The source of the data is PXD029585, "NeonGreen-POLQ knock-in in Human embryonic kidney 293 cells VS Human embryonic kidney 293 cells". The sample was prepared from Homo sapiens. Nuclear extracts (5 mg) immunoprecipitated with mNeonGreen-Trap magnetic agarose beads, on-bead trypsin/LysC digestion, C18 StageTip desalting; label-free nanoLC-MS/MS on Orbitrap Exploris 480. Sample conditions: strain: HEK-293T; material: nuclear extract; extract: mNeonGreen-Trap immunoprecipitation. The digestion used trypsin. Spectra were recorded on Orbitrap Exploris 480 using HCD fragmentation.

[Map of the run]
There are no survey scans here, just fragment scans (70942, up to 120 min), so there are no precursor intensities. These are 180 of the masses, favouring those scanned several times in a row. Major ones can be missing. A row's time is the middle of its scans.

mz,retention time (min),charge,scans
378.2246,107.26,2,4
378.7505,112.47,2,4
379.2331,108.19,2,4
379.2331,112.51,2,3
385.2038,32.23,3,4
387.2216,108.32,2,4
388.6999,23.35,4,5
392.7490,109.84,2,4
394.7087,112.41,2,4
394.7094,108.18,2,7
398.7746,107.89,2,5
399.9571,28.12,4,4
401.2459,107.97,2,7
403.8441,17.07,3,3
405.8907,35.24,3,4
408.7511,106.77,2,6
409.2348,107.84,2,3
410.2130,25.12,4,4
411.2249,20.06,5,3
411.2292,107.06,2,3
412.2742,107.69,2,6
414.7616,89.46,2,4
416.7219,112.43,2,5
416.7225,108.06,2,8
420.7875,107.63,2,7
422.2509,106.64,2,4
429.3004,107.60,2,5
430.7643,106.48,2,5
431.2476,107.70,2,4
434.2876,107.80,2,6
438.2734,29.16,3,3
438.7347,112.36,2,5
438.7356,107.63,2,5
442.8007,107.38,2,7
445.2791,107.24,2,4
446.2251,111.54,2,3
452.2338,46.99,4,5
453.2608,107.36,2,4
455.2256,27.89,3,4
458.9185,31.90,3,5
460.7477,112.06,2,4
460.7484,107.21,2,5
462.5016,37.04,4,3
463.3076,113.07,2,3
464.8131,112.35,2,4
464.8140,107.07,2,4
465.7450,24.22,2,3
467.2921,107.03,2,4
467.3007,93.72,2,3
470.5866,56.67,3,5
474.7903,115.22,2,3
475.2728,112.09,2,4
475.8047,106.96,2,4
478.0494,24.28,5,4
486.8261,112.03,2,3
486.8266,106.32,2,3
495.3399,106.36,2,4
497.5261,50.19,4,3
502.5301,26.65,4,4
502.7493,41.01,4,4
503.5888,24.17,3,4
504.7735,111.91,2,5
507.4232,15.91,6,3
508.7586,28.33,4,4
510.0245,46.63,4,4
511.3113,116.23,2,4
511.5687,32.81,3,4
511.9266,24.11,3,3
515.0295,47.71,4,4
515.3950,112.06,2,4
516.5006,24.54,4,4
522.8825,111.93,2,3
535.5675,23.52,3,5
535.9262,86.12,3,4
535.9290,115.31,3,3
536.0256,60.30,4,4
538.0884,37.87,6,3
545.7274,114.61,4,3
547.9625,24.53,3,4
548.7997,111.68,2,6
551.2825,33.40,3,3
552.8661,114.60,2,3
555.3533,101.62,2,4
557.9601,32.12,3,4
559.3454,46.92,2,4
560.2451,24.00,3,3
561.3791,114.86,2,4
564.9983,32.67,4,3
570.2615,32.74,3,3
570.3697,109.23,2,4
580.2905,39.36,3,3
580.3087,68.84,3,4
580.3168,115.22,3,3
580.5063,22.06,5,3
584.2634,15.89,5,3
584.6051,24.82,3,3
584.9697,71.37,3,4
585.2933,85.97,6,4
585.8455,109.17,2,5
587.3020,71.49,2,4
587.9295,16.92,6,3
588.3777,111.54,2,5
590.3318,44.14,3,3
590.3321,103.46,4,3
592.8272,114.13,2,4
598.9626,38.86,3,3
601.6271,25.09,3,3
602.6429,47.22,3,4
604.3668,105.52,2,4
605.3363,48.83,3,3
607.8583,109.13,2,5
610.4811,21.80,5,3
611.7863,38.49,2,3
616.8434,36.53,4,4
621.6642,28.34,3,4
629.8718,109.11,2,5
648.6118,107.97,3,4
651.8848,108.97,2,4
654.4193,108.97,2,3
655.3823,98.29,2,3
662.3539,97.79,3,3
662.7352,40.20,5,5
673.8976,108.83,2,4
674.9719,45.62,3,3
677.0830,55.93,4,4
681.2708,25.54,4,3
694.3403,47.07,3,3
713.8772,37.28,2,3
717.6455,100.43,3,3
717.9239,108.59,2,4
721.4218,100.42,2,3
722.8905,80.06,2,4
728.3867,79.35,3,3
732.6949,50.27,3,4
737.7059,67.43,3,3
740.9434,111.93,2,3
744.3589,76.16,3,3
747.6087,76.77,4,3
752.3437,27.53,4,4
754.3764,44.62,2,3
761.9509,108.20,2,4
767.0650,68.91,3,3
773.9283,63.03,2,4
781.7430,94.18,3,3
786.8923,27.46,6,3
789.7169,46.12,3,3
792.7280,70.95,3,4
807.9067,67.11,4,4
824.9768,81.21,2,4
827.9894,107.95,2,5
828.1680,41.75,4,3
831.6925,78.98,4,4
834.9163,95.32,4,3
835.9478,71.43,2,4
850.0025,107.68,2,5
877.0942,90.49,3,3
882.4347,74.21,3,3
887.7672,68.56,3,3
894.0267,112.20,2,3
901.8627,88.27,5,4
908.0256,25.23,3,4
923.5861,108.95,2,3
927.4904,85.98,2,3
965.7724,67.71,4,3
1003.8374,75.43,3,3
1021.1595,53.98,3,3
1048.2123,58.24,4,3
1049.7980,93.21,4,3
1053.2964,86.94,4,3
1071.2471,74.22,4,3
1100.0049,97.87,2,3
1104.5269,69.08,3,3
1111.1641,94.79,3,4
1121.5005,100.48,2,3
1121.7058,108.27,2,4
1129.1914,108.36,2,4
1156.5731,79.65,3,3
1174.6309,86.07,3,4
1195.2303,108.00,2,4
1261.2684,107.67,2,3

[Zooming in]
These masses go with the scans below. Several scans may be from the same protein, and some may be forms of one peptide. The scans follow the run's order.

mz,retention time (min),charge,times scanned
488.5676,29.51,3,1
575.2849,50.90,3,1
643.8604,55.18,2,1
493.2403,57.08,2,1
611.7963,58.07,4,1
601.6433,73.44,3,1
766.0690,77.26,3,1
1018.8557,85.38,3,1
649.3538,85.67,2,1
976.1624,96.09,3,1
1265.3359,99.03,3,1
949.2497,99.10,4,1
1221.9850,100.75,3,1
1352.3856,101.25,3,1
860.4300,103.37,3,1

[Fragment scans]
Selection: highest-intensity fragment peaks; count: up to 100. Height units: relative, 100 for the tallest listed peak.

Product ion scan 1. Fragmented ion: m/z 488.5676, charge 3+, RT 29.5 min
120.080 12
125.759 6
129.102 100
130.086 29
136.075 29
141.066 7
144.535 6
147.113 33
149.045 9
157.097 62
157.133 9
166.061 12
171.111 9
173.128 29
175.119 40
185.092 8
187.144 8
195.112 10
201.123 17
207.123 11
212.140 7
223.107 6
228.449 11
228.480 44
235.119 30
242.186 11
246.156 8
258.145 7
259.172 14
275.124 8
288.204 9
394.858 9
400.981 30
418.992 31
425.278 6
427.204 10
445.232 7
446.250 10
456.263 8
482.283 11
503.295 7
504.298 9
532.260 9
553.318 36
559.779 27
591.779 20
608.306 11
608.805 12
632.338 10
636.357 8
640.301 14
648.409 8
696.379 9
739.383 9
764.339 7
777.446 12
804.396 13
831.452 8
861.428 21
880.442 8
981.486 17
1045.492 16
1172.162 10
Peptide: SPPHCELM(ox)AGHLR
P(correct): 0.99
Not ruled out: none close
From: Calcium homeostasis endoplasmic reticulum protein (CHERP, Q8IWX8)
Peak labels: a2 157.097 | y1 175.119 | b2 185.092 | y2 288.204 | y10^3 394.858 | y11^3 427.204 | y4 482.283 | y5 553.318 | y10-CH4SO^2 559.779 | y10^2 591.779 | y11-CH4SO^2 608.306 | y11-CH4SO^2+i 608.805 | y6-CH4SO 636.357 | y11^2 640.301 | b7 764.339 | y9 1045.492

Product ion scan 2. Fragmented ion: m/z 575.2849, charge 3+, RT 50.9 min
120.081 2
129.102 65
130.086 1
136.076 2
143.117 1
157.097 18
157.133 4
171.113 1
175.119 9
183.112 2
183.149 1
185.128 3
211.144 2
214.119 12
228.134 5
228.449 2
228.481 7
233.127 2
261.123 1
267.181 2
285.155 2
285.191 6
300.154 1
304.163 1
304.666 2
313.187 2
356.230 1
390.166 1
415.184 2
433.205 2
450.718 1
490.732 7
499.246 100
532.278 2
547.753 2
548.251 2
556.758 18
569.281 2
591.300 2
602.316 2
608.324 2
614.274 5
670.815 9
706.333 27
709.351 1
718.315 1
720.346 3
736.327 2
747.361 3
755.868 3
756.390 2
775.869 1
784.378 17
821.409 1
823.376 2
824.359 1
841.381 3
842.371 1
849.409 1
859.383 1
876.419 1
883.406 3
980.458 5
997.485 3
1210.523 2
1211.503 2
Peptide: GVGVALDDPYENYRR
P(correct): 0.99
Not ruled out: none close
From: Calcium homeostasis endoplasmic reticulum protein (CHERP, Q8IWX8)
Peak labels: a2 129.102 | imm(Y) 136.076 | int VA-CO 143.117 | b2 157.097 | int AL-CO 157.133 | int VA 171.113 | y1 175.119 | int AL 185.128 | b3 214.119 | int GVA 228.134 | int PY-CO 233.127 | int PY 261.123 | a4 285.191 | int ALD 300.154 | y4^2 304.666 | b4 313.187 | int PYE 390.166 | int ALDD 415.184 | y6^2 450.718 | y7-NH3^2 490.732 | y7^2 499.246 | y8-H2O^2 547.753 | y8-NH3^2 548.251 | y8^2 556.758 | precursor-H2O^3 569.281 | y4-NH3 591.300 | y4 608.324 | y9^2 614.274 | y10^2 670.815 | y11^2 706.333 | b8-H2O 709.351 | y5-NH3 720.346 | y12-NH3^2 747.361 | y12^2 755.868 | y13-NH3^2 775.869 | y13^2 784.378 | int PYENYR 823.376 | y6-NH3 883.406 | y7-NH3 980.458 | y7 997.485

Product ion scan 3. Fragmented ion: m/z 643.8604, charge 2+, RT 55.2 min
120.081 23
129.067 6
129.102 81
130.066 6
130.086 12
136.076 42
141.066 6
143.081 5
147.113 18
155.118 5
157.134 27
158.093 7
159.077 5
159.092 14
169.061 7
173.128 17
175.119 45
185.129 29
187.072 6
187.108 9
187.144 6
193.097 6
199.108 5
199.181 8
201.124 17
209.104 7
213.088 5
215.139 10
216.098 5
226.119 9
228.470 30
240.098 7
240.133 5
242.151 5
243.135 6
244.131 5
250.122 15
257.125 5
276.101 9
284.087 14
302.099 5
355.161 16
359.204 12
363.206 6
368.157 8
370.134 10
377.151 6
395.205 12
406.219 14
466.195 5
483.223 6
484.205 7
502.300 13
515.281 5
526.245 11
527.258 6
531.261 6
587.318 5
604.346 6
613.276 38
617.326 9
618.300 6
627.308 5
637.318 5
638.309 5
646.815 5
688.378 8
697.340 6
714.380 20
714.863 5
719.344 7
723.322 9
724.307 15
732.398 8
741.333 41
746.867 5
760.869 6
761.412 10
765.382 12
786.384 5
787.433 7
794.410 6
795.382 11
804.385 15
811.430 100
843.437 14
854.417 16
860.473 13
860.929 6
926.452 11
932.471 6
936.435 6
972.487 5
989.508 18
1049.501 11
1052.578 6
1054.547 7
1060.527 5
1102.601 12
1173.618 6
Peptide: LALEQQQLICK
P(correct): 0.99
Not ruled out: none close
From: Calcium homeostasis endoplasmic reticulum protein (CHERP, Q8IWX8)
Peak labels: y1-H2O 129.102 | y1-NH3 130.086 | y1 147.113 | a2 157.134 | b2 185.129 | y2 250.122 | y3 363.206 | y10^2 587.318 | y5 604.346 | b7-NH3 794.410 | b7 811.430 | y7-NH3 843.437 | y7 860.473 | y8-NH3 972.487 | y8 989.508 | y9 1102.601 | y10 1173.618
Apparently also in the isolation window: EGDVTSGMVKDPPDVLDR (3+, m/z 643.98): y1 175.119 | b2 187.072 | b3 302.099 | y4 502.300 | y5 617.326 | y6 714.380 | y8 926.452 | y9 1054.547

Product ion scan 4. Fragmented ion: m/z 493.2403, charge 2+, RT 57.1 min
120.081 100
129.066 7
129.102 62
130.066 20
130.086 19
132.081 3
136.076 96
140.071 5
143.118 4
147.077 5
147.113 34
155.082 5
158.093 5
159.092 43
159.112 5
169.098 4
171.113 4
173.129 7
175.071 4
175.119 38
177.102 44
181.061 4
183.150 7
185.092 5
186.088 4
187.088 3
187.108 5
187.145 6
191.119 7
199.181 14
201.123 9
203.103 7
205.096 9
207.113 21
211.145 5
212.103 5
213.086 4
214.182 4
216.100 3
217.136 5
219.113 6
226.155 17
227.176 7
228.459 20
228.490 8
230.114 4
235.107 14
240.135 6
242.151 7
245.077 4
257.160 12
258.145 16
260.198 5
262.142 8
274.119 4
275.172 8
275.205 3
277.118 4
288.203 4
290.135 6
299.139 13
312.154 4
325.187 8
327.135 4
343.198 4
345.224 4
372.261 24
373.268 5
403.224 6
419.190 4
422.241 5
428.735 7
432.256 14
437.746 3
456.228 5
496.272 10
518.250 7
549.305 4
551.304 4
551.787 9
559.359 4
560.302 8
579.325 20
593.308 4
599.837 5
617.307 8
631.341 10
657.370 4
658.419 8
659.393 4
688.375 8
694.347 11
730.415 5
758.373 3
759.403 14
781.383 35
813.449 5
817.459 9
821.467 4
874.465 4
Peptide: GFSDFSGLR
P(correct): 0.99
Not ruled out: none close
From: Zinc finger protein 18 (ZNF18, P17022)
Peak labels: imm(F) 120.081 | y1-NH3 158.093 | y1 175.119 | a2 177.102 | b2-H2O 187.088 | b2 205.096 | int SGL-H2O 240.135 | int SGL 258.145 | b3-H2O 274.119 | y2 288.203 | y3 345.224 | y4 432.256 | y5 579.325 | y6 694.347 | y7 781.383

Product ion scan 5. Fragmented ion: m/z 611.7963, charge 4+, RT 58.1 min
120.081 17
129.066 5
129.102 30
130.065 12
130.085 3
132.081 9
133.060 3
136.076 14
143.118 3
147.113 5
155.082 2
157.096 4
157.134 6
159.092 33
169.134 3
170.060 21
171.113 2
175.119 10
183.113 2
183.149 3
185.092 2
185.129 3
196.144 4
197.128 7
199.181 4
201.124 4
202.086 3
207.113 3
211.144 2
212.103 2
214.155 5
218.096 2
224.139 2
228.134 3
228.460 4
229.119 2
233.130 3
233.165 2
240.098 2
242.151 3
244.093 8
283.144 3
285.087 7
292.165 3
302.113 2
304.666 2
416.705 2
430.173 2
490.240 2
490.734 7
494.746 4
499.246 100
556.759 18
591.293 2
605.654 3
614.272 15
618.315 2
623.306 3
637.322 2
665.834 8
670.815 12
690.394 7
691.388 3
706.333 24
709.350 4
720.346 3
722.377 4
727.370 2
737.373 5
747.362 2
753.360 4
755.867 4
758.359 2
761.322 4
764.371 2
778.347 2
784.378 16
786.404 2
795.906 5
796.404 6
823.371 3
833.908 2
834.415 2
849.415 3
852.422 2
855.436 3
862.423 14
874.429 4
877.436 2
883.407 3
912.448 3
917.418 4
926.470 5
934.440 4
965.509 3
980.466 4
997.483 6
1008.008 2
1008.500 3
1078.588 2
Relative to scan 2, the neutral mass is about 720.32 Da heavier. Recurring here: that scan's y7, y7^2, y8^2, y9^2, y10^2, y11^2, y12^2 and y13^2. Shifted by that mass: scan 2's b3 to 934.440 (b8 here).
Peptide: WDQYKGVGVALDDPYENYRR
P(correct): 0.99
Not ruled out: none close
From: Calcium homeostasis endoplasmic reticulum protein (CHERP, Q8IWX8)
Peak labels: int GV-CO 129.102 | imm(Y) 136.076 | int VA-CO 143.118 | int GV 157.096 | int AL-CO 157.134 | imm(W) 159.092 | int VA 171.113 | y1 175.119 | int AL 185.129 | int LD-CO 201.124 | int GVA 228.134 | int LD 229.119 | int DQ 244.093 | int YK 292.165 | b2 302.113 | y4^2 304.666 | b3 430.173 | y7-H2O^2 490.240 | y7-NH3^2 490.734 | y7^2 499.246 | y8^2 556.759 | y4-NH3 591.293 | y9^2 614.272 | y10^2 670.815 | y11^2 706.333 | y5-NH3 720.346 | y5 737.373 | y19^3 753.360 | y12^2 755.867 | b6-NH3 761.322 | b6 778.347 | y13^2 784.378 | int PYENYR 823.371 | y14^2 833.908 | y14^2+i 834.415 | y15^2 862.423 | y6-NH3 883.407 | b8-NH3 917.418 | y16^2 926.470 | b8 934.440 | y7-NH3 980.466 | y7 997.483 | y17^2 1008.008

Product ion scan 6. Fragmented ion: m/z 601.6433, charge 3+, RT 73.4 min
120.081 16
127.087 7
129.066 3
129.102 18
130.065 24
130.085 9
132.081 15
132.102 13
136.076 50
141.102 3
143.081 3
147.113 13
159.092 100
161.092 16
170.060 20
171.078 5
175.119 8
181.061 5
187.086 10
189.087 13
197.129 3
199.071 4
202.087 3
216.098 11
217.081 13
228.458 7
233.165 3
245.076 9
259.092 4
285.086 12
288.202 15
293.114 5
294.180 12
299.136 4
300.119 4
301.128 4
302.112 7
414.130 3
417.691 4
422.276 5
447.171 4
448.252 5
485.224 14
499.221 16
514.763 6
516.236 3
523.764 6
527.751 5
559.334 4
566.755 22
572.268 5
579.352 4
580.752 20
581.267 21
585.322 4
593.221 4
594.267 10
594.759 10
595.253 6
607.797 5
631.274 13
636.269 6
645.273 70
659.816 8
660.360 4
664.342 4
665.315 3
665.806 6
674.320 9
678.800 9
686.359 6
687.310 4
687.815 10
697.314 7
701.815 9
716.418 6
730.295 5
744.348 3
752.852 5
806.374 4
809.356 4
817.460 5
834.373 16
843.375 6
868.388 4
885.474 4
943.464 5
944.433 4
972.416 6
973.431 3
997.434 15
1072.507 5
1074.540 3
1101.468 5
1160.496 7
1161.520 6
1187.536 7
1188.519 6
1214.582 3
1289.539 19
Peptide: SQFLLGQNHDIFDLR
P(correct): 0.90
Not ruled out: none close
From: Zinc finger protein 350 (ZNF350, Q9GZX5)
Peak labels: imm(F) 120.081 | y1 175.119 | b2-NH3 199.071 | b2 216.098 | y2 288.202 | y10^2 607.797 | y11^2 664.342 | y10 1214.582

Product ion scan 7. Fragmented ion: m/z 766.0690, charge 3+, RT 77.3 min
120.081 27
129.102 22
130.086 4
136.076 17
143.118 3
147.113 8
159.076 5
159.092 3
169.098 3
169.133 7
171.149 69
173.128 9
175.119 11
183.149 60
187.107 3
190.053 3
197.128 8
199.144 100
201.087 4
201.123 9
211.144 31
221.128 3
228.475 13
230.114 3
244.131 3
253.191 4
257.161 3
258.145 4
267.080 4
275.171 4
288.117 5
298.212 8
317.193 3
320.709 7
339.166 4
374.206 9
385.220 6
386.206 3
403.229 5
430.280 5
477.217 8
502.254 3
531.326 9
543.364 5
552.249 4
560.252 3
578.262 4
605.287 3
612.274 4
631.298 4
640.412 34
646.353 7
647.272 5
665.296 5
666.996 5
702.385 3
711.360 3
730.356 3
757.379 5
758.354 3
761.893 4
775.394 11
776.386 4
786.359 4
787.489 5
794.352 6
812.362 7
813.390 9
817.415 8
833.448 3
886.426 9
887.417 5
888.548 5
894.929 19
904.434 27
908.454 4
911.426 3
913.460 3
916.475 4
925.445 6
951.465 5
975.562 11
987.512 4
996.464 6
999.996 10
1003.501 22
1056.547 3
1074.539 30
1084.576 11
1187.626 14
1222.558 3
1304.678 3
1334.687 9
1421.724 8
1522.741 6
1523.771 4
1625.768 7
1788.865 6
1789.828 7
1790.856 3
Peptide: VVVPIYCTSFLAVEEDKQQK
P(correct): 0.99
Not ruled out: none close
From: Calcium homeostasis endoplasmic reticulum protein (CHERP, Q8IWX8)
Peak labels: imm(F) 120.081 | y1-H2O 129.102 | y1-NH3 130.086 | imm(Y) 136.076 | y1 147.113 | int VP-CO 169.133 | a2 171.149 | int PI-CO 183.149 | int VP 197.128 | b2 199.144 | int PI 211.144 | int DK 244.131 | y2-H2O 257.161 | y2-NH3 258.145 | int YC 267.080 | y2 275.171 | b3 298.212 | int PIY 374.206 | y3-H2O 385.220 | y3-NH3 386.206 | y3 403.229 | int PIYC 477.217 | y8^2 502.254 | y4 531.326 | int PIYCT 578.262 | y5 646.353 | int PIYCTS 665.296 | y17^3 666.996 | y12^2 711.360 | y6-H2O 757.379 | y6-NH3 758.354 | y13^2 761.893 | y6 775.394 | y14^2 813.390 | y7-H2O 886.426 | y7-NH3 887.417 | y15^2 894.929 | y7 904.434 | y16^2 951.465 | y17^2 999.996 | y8 1003.501 | y9-H2O 1056.547 | y9 1074.539 | y10 1187.626 | y11 1334.687 | y12 1421.724 | y14 1625.768 | y15 1788.865

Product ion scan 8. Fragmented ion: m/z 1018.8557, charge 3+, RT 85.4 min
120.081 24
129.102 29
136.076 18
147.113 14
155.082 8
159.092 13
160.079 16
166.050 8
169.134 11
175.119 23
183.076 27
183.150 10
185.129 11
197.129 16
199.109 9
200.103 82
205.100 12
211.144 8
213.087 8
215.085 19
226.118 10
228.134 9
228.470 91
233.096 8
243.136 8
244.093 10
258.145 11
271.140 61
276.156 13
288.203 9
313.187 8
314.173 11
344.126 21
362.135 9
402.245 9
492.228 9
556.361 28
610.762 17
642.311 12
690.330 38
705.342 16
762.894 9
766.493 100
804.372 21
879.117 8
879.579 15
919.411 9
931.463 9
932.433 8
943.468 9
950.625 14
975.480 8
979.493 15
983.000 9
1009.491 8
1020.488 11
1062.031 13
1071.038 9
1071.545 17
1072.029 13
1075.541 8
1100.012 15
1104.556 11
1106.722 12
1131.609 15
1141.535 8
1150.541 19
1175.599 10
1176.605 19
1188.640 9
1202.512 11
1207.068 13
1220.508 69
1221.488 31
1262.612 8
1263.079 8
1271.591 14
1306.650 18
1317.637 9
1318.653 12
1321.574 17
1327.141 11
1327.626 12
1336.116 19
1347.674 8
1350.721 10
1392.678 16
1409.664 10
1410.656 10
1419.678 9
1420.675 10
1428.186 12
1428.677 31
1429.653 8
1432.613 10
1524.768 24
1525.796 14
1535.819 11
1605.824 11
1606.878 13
Peptide: MTEFGNLALIDQDAGQEDGVAIPLPGVRK
P(correct): 0.90
Not ruled out: none close
From: Periodic tryptophan protein 2 homolog (PWP2, Q15269)
Peak labels: imm(F) 120.081 | y1-H2O 129.102 | y1 147.113 | a2 205.100 | b2-H2O 215.085 | b2 233.096 | b3-H2O 344.126 | b3 362.135 | y5 556.361 | y7 766.493 | y8 879.579 | y9 950.625 | y19^2 983.000 | y11 1106.722 | y22^2 1131.609 | y16 1606.878
Apparently also in the isolation window: AQALEELTGFRELFQTPCTDNPTTDEK (3+, m/z 1018.82): b2 200.103 | b3 271.140 | y2 276.156 | y4 492.228 | b6 642.311 | y6 690.330 | y7 804.372 | y11 1220.508 | b14 1605.824

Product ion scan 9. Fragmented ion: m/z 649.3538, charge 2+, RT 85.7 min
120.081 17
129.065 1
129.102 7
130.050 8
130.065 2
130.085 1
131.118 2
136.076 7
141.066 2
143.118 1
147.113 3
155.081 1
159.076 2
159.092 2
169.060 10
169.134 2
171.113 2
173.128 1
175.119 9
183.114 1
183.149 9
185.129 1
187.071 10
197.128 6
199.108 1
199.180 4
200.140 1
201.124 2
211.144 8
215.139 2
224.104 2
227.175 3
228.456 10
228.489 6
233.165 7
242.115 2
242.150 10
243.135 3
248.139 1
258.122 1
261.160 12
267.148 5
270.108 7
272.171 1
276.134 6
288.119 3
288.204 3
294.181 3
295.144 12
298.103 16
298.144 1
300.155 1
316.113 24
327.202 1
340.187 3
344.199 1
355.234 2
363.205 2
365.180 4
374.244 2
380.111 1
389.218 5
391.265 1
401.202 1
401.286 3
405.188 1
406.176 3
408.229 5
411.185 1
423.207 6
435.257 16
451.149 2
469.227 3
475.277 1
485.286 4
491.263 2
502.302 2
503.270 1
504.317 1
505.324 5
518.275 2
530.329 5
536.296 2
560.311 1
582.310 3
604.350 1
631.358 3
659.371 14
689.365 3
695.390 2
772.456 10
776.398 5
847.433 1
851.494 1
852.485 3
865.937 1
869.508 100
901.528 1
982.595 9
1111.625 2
Peptide: EGELPLEELLR
P(correct): 0.99
Not ruled out: none close
From: Helicase SRCAP (SRCAP, Q6ZRS2)
Peak labels: a2 159.076 | b2-H2O 169.060 | y1 175.119 | int LP-CO 183.149 | b2 187.071 | int LL-CO 199.180 | int LP 211.144 | int EL-CO 215.139 | int LL 227.175 | int EL 243.135 | a3 288.119 | y2 288.204 | b3-H2O 298.103 | int GEL 300.155 | b3 316.113 | int ELP 340.187 | y3 401.286 | b4-H2O 411.185 | y7^2 435.257 | int PLEE 469.227 | y4 530.329 | int PLEEL 582.310 | y5 659.371 | y6 772.456 | y7-H2O 851.494 | y7-NH3 852.485 | y7 869.508 | y8 982.595 | y9 1111.625

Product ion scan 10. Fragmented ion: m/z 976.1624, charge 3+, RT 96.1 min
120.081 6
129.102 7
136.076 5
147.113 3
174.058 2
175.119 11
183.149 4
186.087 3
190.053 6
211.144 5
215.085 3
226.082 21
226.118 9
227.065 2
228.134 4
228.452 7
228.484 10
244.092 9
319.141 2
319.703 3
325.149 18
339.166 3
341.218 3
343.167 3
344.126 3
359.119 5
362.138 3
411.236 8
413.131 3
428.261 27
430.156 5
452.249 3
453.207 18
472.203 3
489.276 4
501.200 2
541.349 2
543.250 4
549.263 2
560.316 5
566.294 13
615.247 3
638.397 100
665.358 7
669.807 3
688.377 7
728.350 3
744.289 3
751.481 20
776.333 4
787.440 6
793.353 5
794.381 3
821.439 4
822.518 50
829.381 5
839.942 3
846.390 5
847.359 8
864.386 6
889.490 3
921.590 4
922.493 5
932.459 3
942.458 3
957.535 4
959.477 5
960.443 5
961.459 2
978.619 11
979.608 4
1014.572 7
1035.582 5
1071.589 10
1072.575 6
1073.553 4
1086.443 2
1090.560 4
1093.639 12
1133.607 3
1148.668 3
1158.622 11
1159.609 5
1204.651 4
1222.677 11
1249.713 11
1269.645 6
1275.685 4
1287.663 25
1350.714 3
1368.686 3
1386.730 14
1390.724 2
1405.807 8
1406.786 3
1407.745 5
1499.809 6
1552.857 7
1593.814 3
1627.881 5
Peptide: MTEFGNLALIDQDAGQEDGVAIPLPGVR
P(correct): 0.99
Not ruled out: none close
From: Periodic tryptophan protein 2 homolog (PWP2, Q15269)
Peak labels: imm(F) 120.081 | y1 175.119 | int IP-CO 183.149 | int GQ 186.087 | int IP 211.144 | b2-H2O 215.085 | int NL 228.134 | int DQ 244.092 | int FGN 319.141 | y6^2 319.703 | int GVAI 341.218 | b3-H2O 344.126 | int DQD 359.119 | b3 362.138 | y4-NH3 411.236 | y4 428.261 | int DQDA 430.156 | int IDQD 472.203 | y5 541.349 | y6 638.397 | y7 751.481 | b7-NH3 776.333 | b7 793.353 | y8 822.518 | b8-H2O 846.390 | b8-NH3 847.359 | b8 864.386 | y9 921.590 | b9-NH3 960.443 | y10 978.619 | b10 1090.560 | y11 1093.639 | y12 1222.677 | y14-NH3 1390.724 | y14 1407.745 | y16 1593.814

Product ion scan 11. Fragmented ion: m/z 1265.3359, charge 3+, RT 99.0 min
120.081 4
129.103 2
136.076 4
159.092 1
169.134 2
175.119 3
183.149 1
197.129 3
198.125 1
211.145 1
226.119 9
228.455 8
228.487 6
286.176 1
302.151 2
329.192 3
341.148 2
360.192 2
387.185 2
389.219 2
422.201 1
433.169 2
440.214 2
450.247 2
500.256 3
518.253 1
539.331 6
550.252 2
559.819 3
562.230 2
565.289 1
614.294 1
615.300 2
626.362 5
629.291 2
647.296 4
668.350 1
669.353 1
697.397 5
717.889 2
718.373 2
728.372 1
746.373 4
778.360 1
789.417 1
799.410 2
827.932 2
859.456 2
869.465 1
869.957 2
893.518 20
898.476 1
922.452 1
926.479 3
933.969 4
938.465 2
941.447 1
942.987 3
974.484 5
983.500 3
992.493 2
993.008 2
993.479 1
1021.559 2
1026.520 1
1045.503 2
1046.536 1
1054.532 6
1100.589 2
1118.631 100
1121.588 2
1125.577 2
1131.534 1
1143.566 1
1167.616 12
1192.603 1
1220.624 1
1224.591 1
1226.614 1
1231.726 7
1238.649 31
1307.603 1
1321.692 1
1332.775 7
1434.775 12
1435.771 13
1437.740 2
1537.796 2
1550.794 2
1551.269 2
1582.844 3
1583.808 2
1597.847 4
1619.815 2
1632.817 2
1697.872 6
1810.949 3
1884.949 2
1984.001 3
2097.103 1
Peptide: IFQLSEAHGALAPVYGTEVLDFCTLPQPVASPIGPR
P(correct): 0.90
Not ruled out: none close
From: Helicase SRCAP (SRCAP, Q6ZRS2)
Peak labels: imm(F) 120.081 | imm(Y) 136.076 | int PV-CO 169.134 | y1 175.119 | int LP-CO 183.149 | int PV 197.129 | int PQ-CO 198.125 | int LP 211.145 | int PQ 226.119 | y3 329.192 | int PVY 360.192 | int GTEV 387.185 | b3 389.219 | y5 539.331 | y11^2 559.819 | y6 626.362 | b13^2 668.350 | y7 697.397 | b14^2 717.889 | b6 718.373 | b7 789.417 | b15^2 799.410 | b16^2 827.932 | b17-NH3^2 869.957 | y9 893.518 | a8 898.476 | b8 926.479 | b18-H2O^2 933.969 | b18^2 942.987 | b9 983.500 | b10 1054.532 | y11 1118.631 | b11 1167.616 | b12-H2O 1220.624 | y12 1231.726 | b12 1238.649 | y13 1332.775 | b14 1434.775 | y14 1435.771 | y15 1582.844 | b15 1597.847 | b31-NH3^2 1619.815 | y16 1697.872 | y17 1810.949 | b18 1884.949 | b19 1984.001 | b20 2097.103

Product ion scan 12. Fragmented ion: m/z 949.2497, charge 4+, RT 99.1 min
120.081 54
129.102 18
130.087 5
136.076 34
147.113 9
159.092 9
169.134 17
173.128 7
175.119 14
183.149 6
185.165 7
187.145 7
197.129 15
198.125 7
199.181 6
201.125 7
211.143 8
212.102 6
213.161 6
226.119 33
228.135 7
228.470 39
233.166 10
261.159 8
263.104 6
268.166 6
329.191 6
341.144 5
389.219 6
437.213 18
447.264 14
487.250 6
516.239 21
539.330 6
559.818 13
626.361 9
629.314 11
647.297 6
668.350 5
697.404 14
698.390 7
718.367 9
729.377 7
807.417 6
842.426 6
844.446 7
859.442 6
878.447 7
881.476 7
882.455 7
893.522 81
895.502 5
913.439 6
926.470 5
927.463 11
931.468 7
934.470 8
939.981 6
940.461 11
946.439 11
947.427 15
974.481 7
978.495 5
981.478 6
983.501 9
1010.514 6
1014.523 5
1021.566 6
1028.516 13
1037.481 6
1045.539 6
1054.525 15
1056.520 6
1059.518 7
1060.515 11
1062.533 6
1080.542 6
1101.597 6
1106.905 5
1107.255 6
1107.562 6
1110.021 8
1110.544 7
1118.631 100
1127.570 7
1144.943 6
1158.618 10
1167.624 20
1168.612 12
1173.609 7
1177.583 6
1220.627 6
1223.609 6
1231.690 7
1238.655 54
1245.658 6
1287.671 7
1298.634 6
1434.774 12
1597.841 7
The same neutral mass as scan 11, in a different charge state and at about the same time. The peaks in common include scan 11's y1, y3, y5, y6, y7, y9, y11 and y11^2.
Peptide: IFQLSEAHGALAPVYGTEVLDFCTLPQPVASPIGPR
P(correct): 0.99
Not ruled out: none close
From: Helicase SRCAP (SRCAP, Q6ZRS2)
Peak labels: imm(F) 120.081 | imm(Y) 136.076 | int PV-CO 169.134 | int LS-CO 173.128 | y1 175.119 | int LP-CO 183.149 | int VL-CO 185.165 | int PV 197.129 | int PQ-CO 198.125 | int LS 201.125 | int LP 211.143 | int VL 213.161 | int PQ 226.119 | a2 233.166 | b2 261.159 | int DF 263.104 | int APV 268.166 | y3 329.191 | b3 389.219 | y9^2 447.264 | y5 539.330 | y11^2 559.818 | y6 626.361 | b13^2 668.350 | y7 697.404 | b6 718.367 | b17^2 878.447 | y9 893.522 | b8 926.470 | b18-NH3^2 934.470 | b9 983.501 | y10 1021.566 | b10 1054.525 | y11-NH3 1101.597 | y11 1118.631 | b11 1167.624 | b12-H2O 1220.627 | b12 1238.655 | b14 1434.774 | b15 1597.841

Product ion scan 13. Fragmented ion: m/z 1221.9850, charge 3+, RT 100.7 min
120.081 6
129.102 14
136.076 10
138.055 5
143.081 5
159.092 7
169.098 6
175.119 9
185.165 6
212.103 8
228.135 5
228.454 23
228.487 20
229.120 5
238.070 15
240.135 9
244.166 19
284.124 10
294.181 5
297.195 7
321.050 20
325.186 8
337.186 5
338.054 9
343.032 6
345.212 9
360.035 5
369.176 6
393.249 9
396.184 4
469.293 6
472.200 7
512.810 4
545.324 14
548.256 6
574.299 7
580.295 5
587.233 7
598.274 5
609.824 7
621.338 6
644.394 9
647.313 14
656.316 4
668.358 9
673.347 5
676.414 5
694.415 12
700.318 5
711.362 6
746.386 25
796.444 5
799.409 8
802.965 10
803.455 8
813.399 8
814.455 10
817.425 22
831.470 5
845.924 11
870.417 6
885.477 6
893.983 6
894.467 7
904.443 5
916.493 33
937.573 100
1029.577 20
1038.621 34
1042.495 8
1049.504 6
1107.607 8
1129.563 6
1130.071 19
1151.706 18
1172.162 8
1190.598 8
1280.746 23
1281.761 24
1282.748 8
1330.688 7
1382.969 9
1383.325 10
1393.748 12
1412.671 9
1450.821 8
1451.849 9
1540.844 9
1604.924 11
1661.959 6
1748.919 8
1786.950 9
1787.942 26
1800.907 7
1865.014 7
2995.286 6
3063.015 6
Peptide: KSGGSMVVAVIQDDLDLADSGPGGLELTPPVVSLTPK isolated at M+1
P(correct): 0.85
Not ruled out: none close
From: Helicase SRCAP (SRCAP, Q6ZRS2)
Peak labels: y1-H2O 129.102 | int GPG 212.103 | int GGL 228.135 | y2 244.166 | int PPV 294.181 | int PGGL 325.186 | y3 345.212 | int PPVV 393.249 | y9^2 469.293 | y5 545.324 | b6 548.256 | y6 644.394 | b7 647.313 | b8 746.386 | b9-H2O 799.409 | y16^2 802.965 | b9 817.425 | y17^2 831.470 | b10 916.493 | y9 937.573 | b11 1029.577 | y10 1038.621 | y11 1151.706 | y12 1280.746 | y16 1604.924 | y17 1661.959

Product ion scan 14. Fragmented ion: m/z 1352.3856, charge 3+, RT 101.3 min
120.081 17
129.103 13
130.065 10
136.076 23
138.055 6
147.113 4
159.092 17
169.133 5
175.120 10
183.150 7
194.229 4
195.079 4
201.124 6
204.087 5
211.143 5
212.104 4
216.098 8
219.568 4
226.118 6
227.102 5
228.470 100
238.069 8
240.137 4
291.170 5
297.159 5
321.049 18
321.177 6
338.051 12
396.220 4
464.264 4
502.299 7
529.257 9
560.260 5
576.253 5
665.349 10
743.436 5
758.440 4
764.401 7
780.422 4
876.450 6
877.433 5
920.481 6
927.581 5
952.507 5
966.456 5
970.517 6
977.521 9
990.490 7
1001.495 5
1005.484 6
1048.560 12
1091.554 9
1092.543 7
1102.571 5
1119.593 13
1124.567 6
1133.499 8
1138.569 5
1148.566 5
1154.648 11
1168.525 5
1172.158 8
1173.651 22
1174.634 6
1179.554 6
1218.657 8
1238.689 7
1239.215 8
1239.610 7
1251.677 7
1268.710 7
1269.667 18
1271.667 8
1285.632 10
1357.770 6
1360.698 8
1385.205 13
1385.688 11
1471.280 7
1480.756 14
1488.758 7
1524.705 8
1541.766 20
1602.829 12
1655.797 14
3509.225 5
Peptide: unidentified

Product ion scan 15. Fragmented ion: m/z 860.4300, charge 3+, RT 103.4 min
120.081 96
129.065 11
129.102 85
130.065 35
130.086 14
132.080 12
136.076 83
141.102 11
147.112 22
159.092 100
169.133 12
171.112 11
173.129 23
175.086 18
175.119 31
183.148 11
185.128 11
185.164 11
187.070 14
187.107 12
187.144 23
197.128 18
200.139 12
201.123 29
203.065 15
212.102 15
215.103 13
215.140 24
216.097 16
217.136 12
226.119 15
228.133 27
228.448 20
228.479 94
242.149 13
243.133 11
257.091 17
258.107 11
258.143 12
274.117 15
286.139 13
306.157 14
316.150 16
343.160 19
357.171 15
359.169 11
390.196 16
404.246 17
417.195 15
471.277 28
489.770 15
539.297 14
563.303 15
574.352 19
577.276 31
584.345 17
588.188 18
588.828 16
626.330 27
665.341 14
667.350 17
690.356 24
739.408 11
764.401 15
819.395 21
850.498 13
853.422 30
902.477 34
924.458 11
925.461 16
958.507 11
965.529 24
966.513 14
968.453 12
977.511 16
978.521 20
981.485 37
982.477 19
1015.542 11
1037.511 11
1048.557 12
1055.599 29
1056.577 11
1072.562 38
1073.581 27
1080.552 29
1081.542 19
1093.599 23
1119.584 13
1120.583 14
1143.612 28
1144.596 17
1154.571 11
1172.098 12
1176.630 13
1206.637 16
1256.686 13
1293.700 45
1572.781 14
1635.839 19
Peptide: SDLTNSIEFGEELAGIYLHVNEK isolated at M+1
P(correct): 0.99
Not ruled out: none close
From: Zinc finger protein 18 (ZNF18, P17022)
Peak labels: imm(F) 120.081 | y1-H2O 129.102 | y1-NH3 130.086 | imm(Y) 136.076 | y1 147.112 | b2 203.065 | int LAG 242.149 | y2-H2O 258.143 | b3 316.150 | int VNE 343.160 | y3 390.196 | b4 417.195 | y10-H2O^2 563.303 | y5 626.330 | y6 739.408 | y7 902.477 | y16^2 924.458 | y8 1015.542 | y9 1072.562 | y19^2 1081.542 | y10 1143.612 | y11 1256.686

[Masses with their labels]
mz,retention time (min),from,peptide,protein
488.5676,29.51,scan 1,SPPHCELM(ox)AGHLR,CHERP
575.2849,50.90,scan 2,GVGVALDDPYENYRR,CHERP
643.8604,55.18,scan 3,LALEQQQLICK,CHERP
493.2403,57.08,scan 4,GFSDFSGLR,ZNF18
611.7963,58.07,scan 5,WDQYKGVGVALDDPYENYRR,CHERP
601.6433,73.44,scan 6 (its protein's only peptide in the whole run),SQFLLGQNHDIFDLR,ZNF350 (rests on one peptide)
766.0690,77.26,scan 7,VVVPIYCTSFLAVEEDKQQK,CHERP
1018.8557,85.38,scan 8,MTEFGNLALIDQDAGQEDGVAIPLPGVRK,PWP2
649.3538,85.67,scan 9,EGELPLEELLR,SRCAP
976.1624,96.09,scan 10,MTEFGNLALIDQDAGQEDGVAIPLPGVR,PWP2
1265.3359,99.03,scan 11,IFQLSEAHGALAPVYGTEVLDFCTLPQPVASPIGPR,SRCAP
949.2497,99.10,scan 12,IFQLSEAHGALAPVYGTEVLDFCTLPQPVASPIGPR,SRCAP
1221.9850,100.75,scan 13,KSGGSMVVAVIQDDLDLADSGPGGLELTPPVVSLTPK isolated at M+1,SRCAP
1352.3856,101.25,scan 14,unknown,-
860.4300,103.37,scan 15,SDLTNSIEFGEELAGIYLHVNEK isolated at M+1,ZNF18

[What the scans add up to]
- Scans 1, 2, 3, 5 and 7: 5 peptides of Calcium homeostasis endoplasmic reticulum protein (CHERP, Q8IWX8). These scans cover residues 60-70, 186-198, 240-259 and 880-899 of its 916 residues.
- Scans 4 and 15: 2 peptides of Zinc finger protein 18 (ZNF18, P17022). These scans cover residues 258-280 and 472-480 of its 549 residues.
- Scans 8 and 10: 2 peptides of Periodic tryptophan protein 2 homolog (PWP2, Q15269). These scans cover residues 663-691 of its 919 residues.
- Scans 9, 11, 12 and 13: 3 peptides of Helicase SRCAP (SRCAP, Q6ZRS2). These scans cover residues 327-337, 1904-1939 and 3080-3116 of its 3230 residues.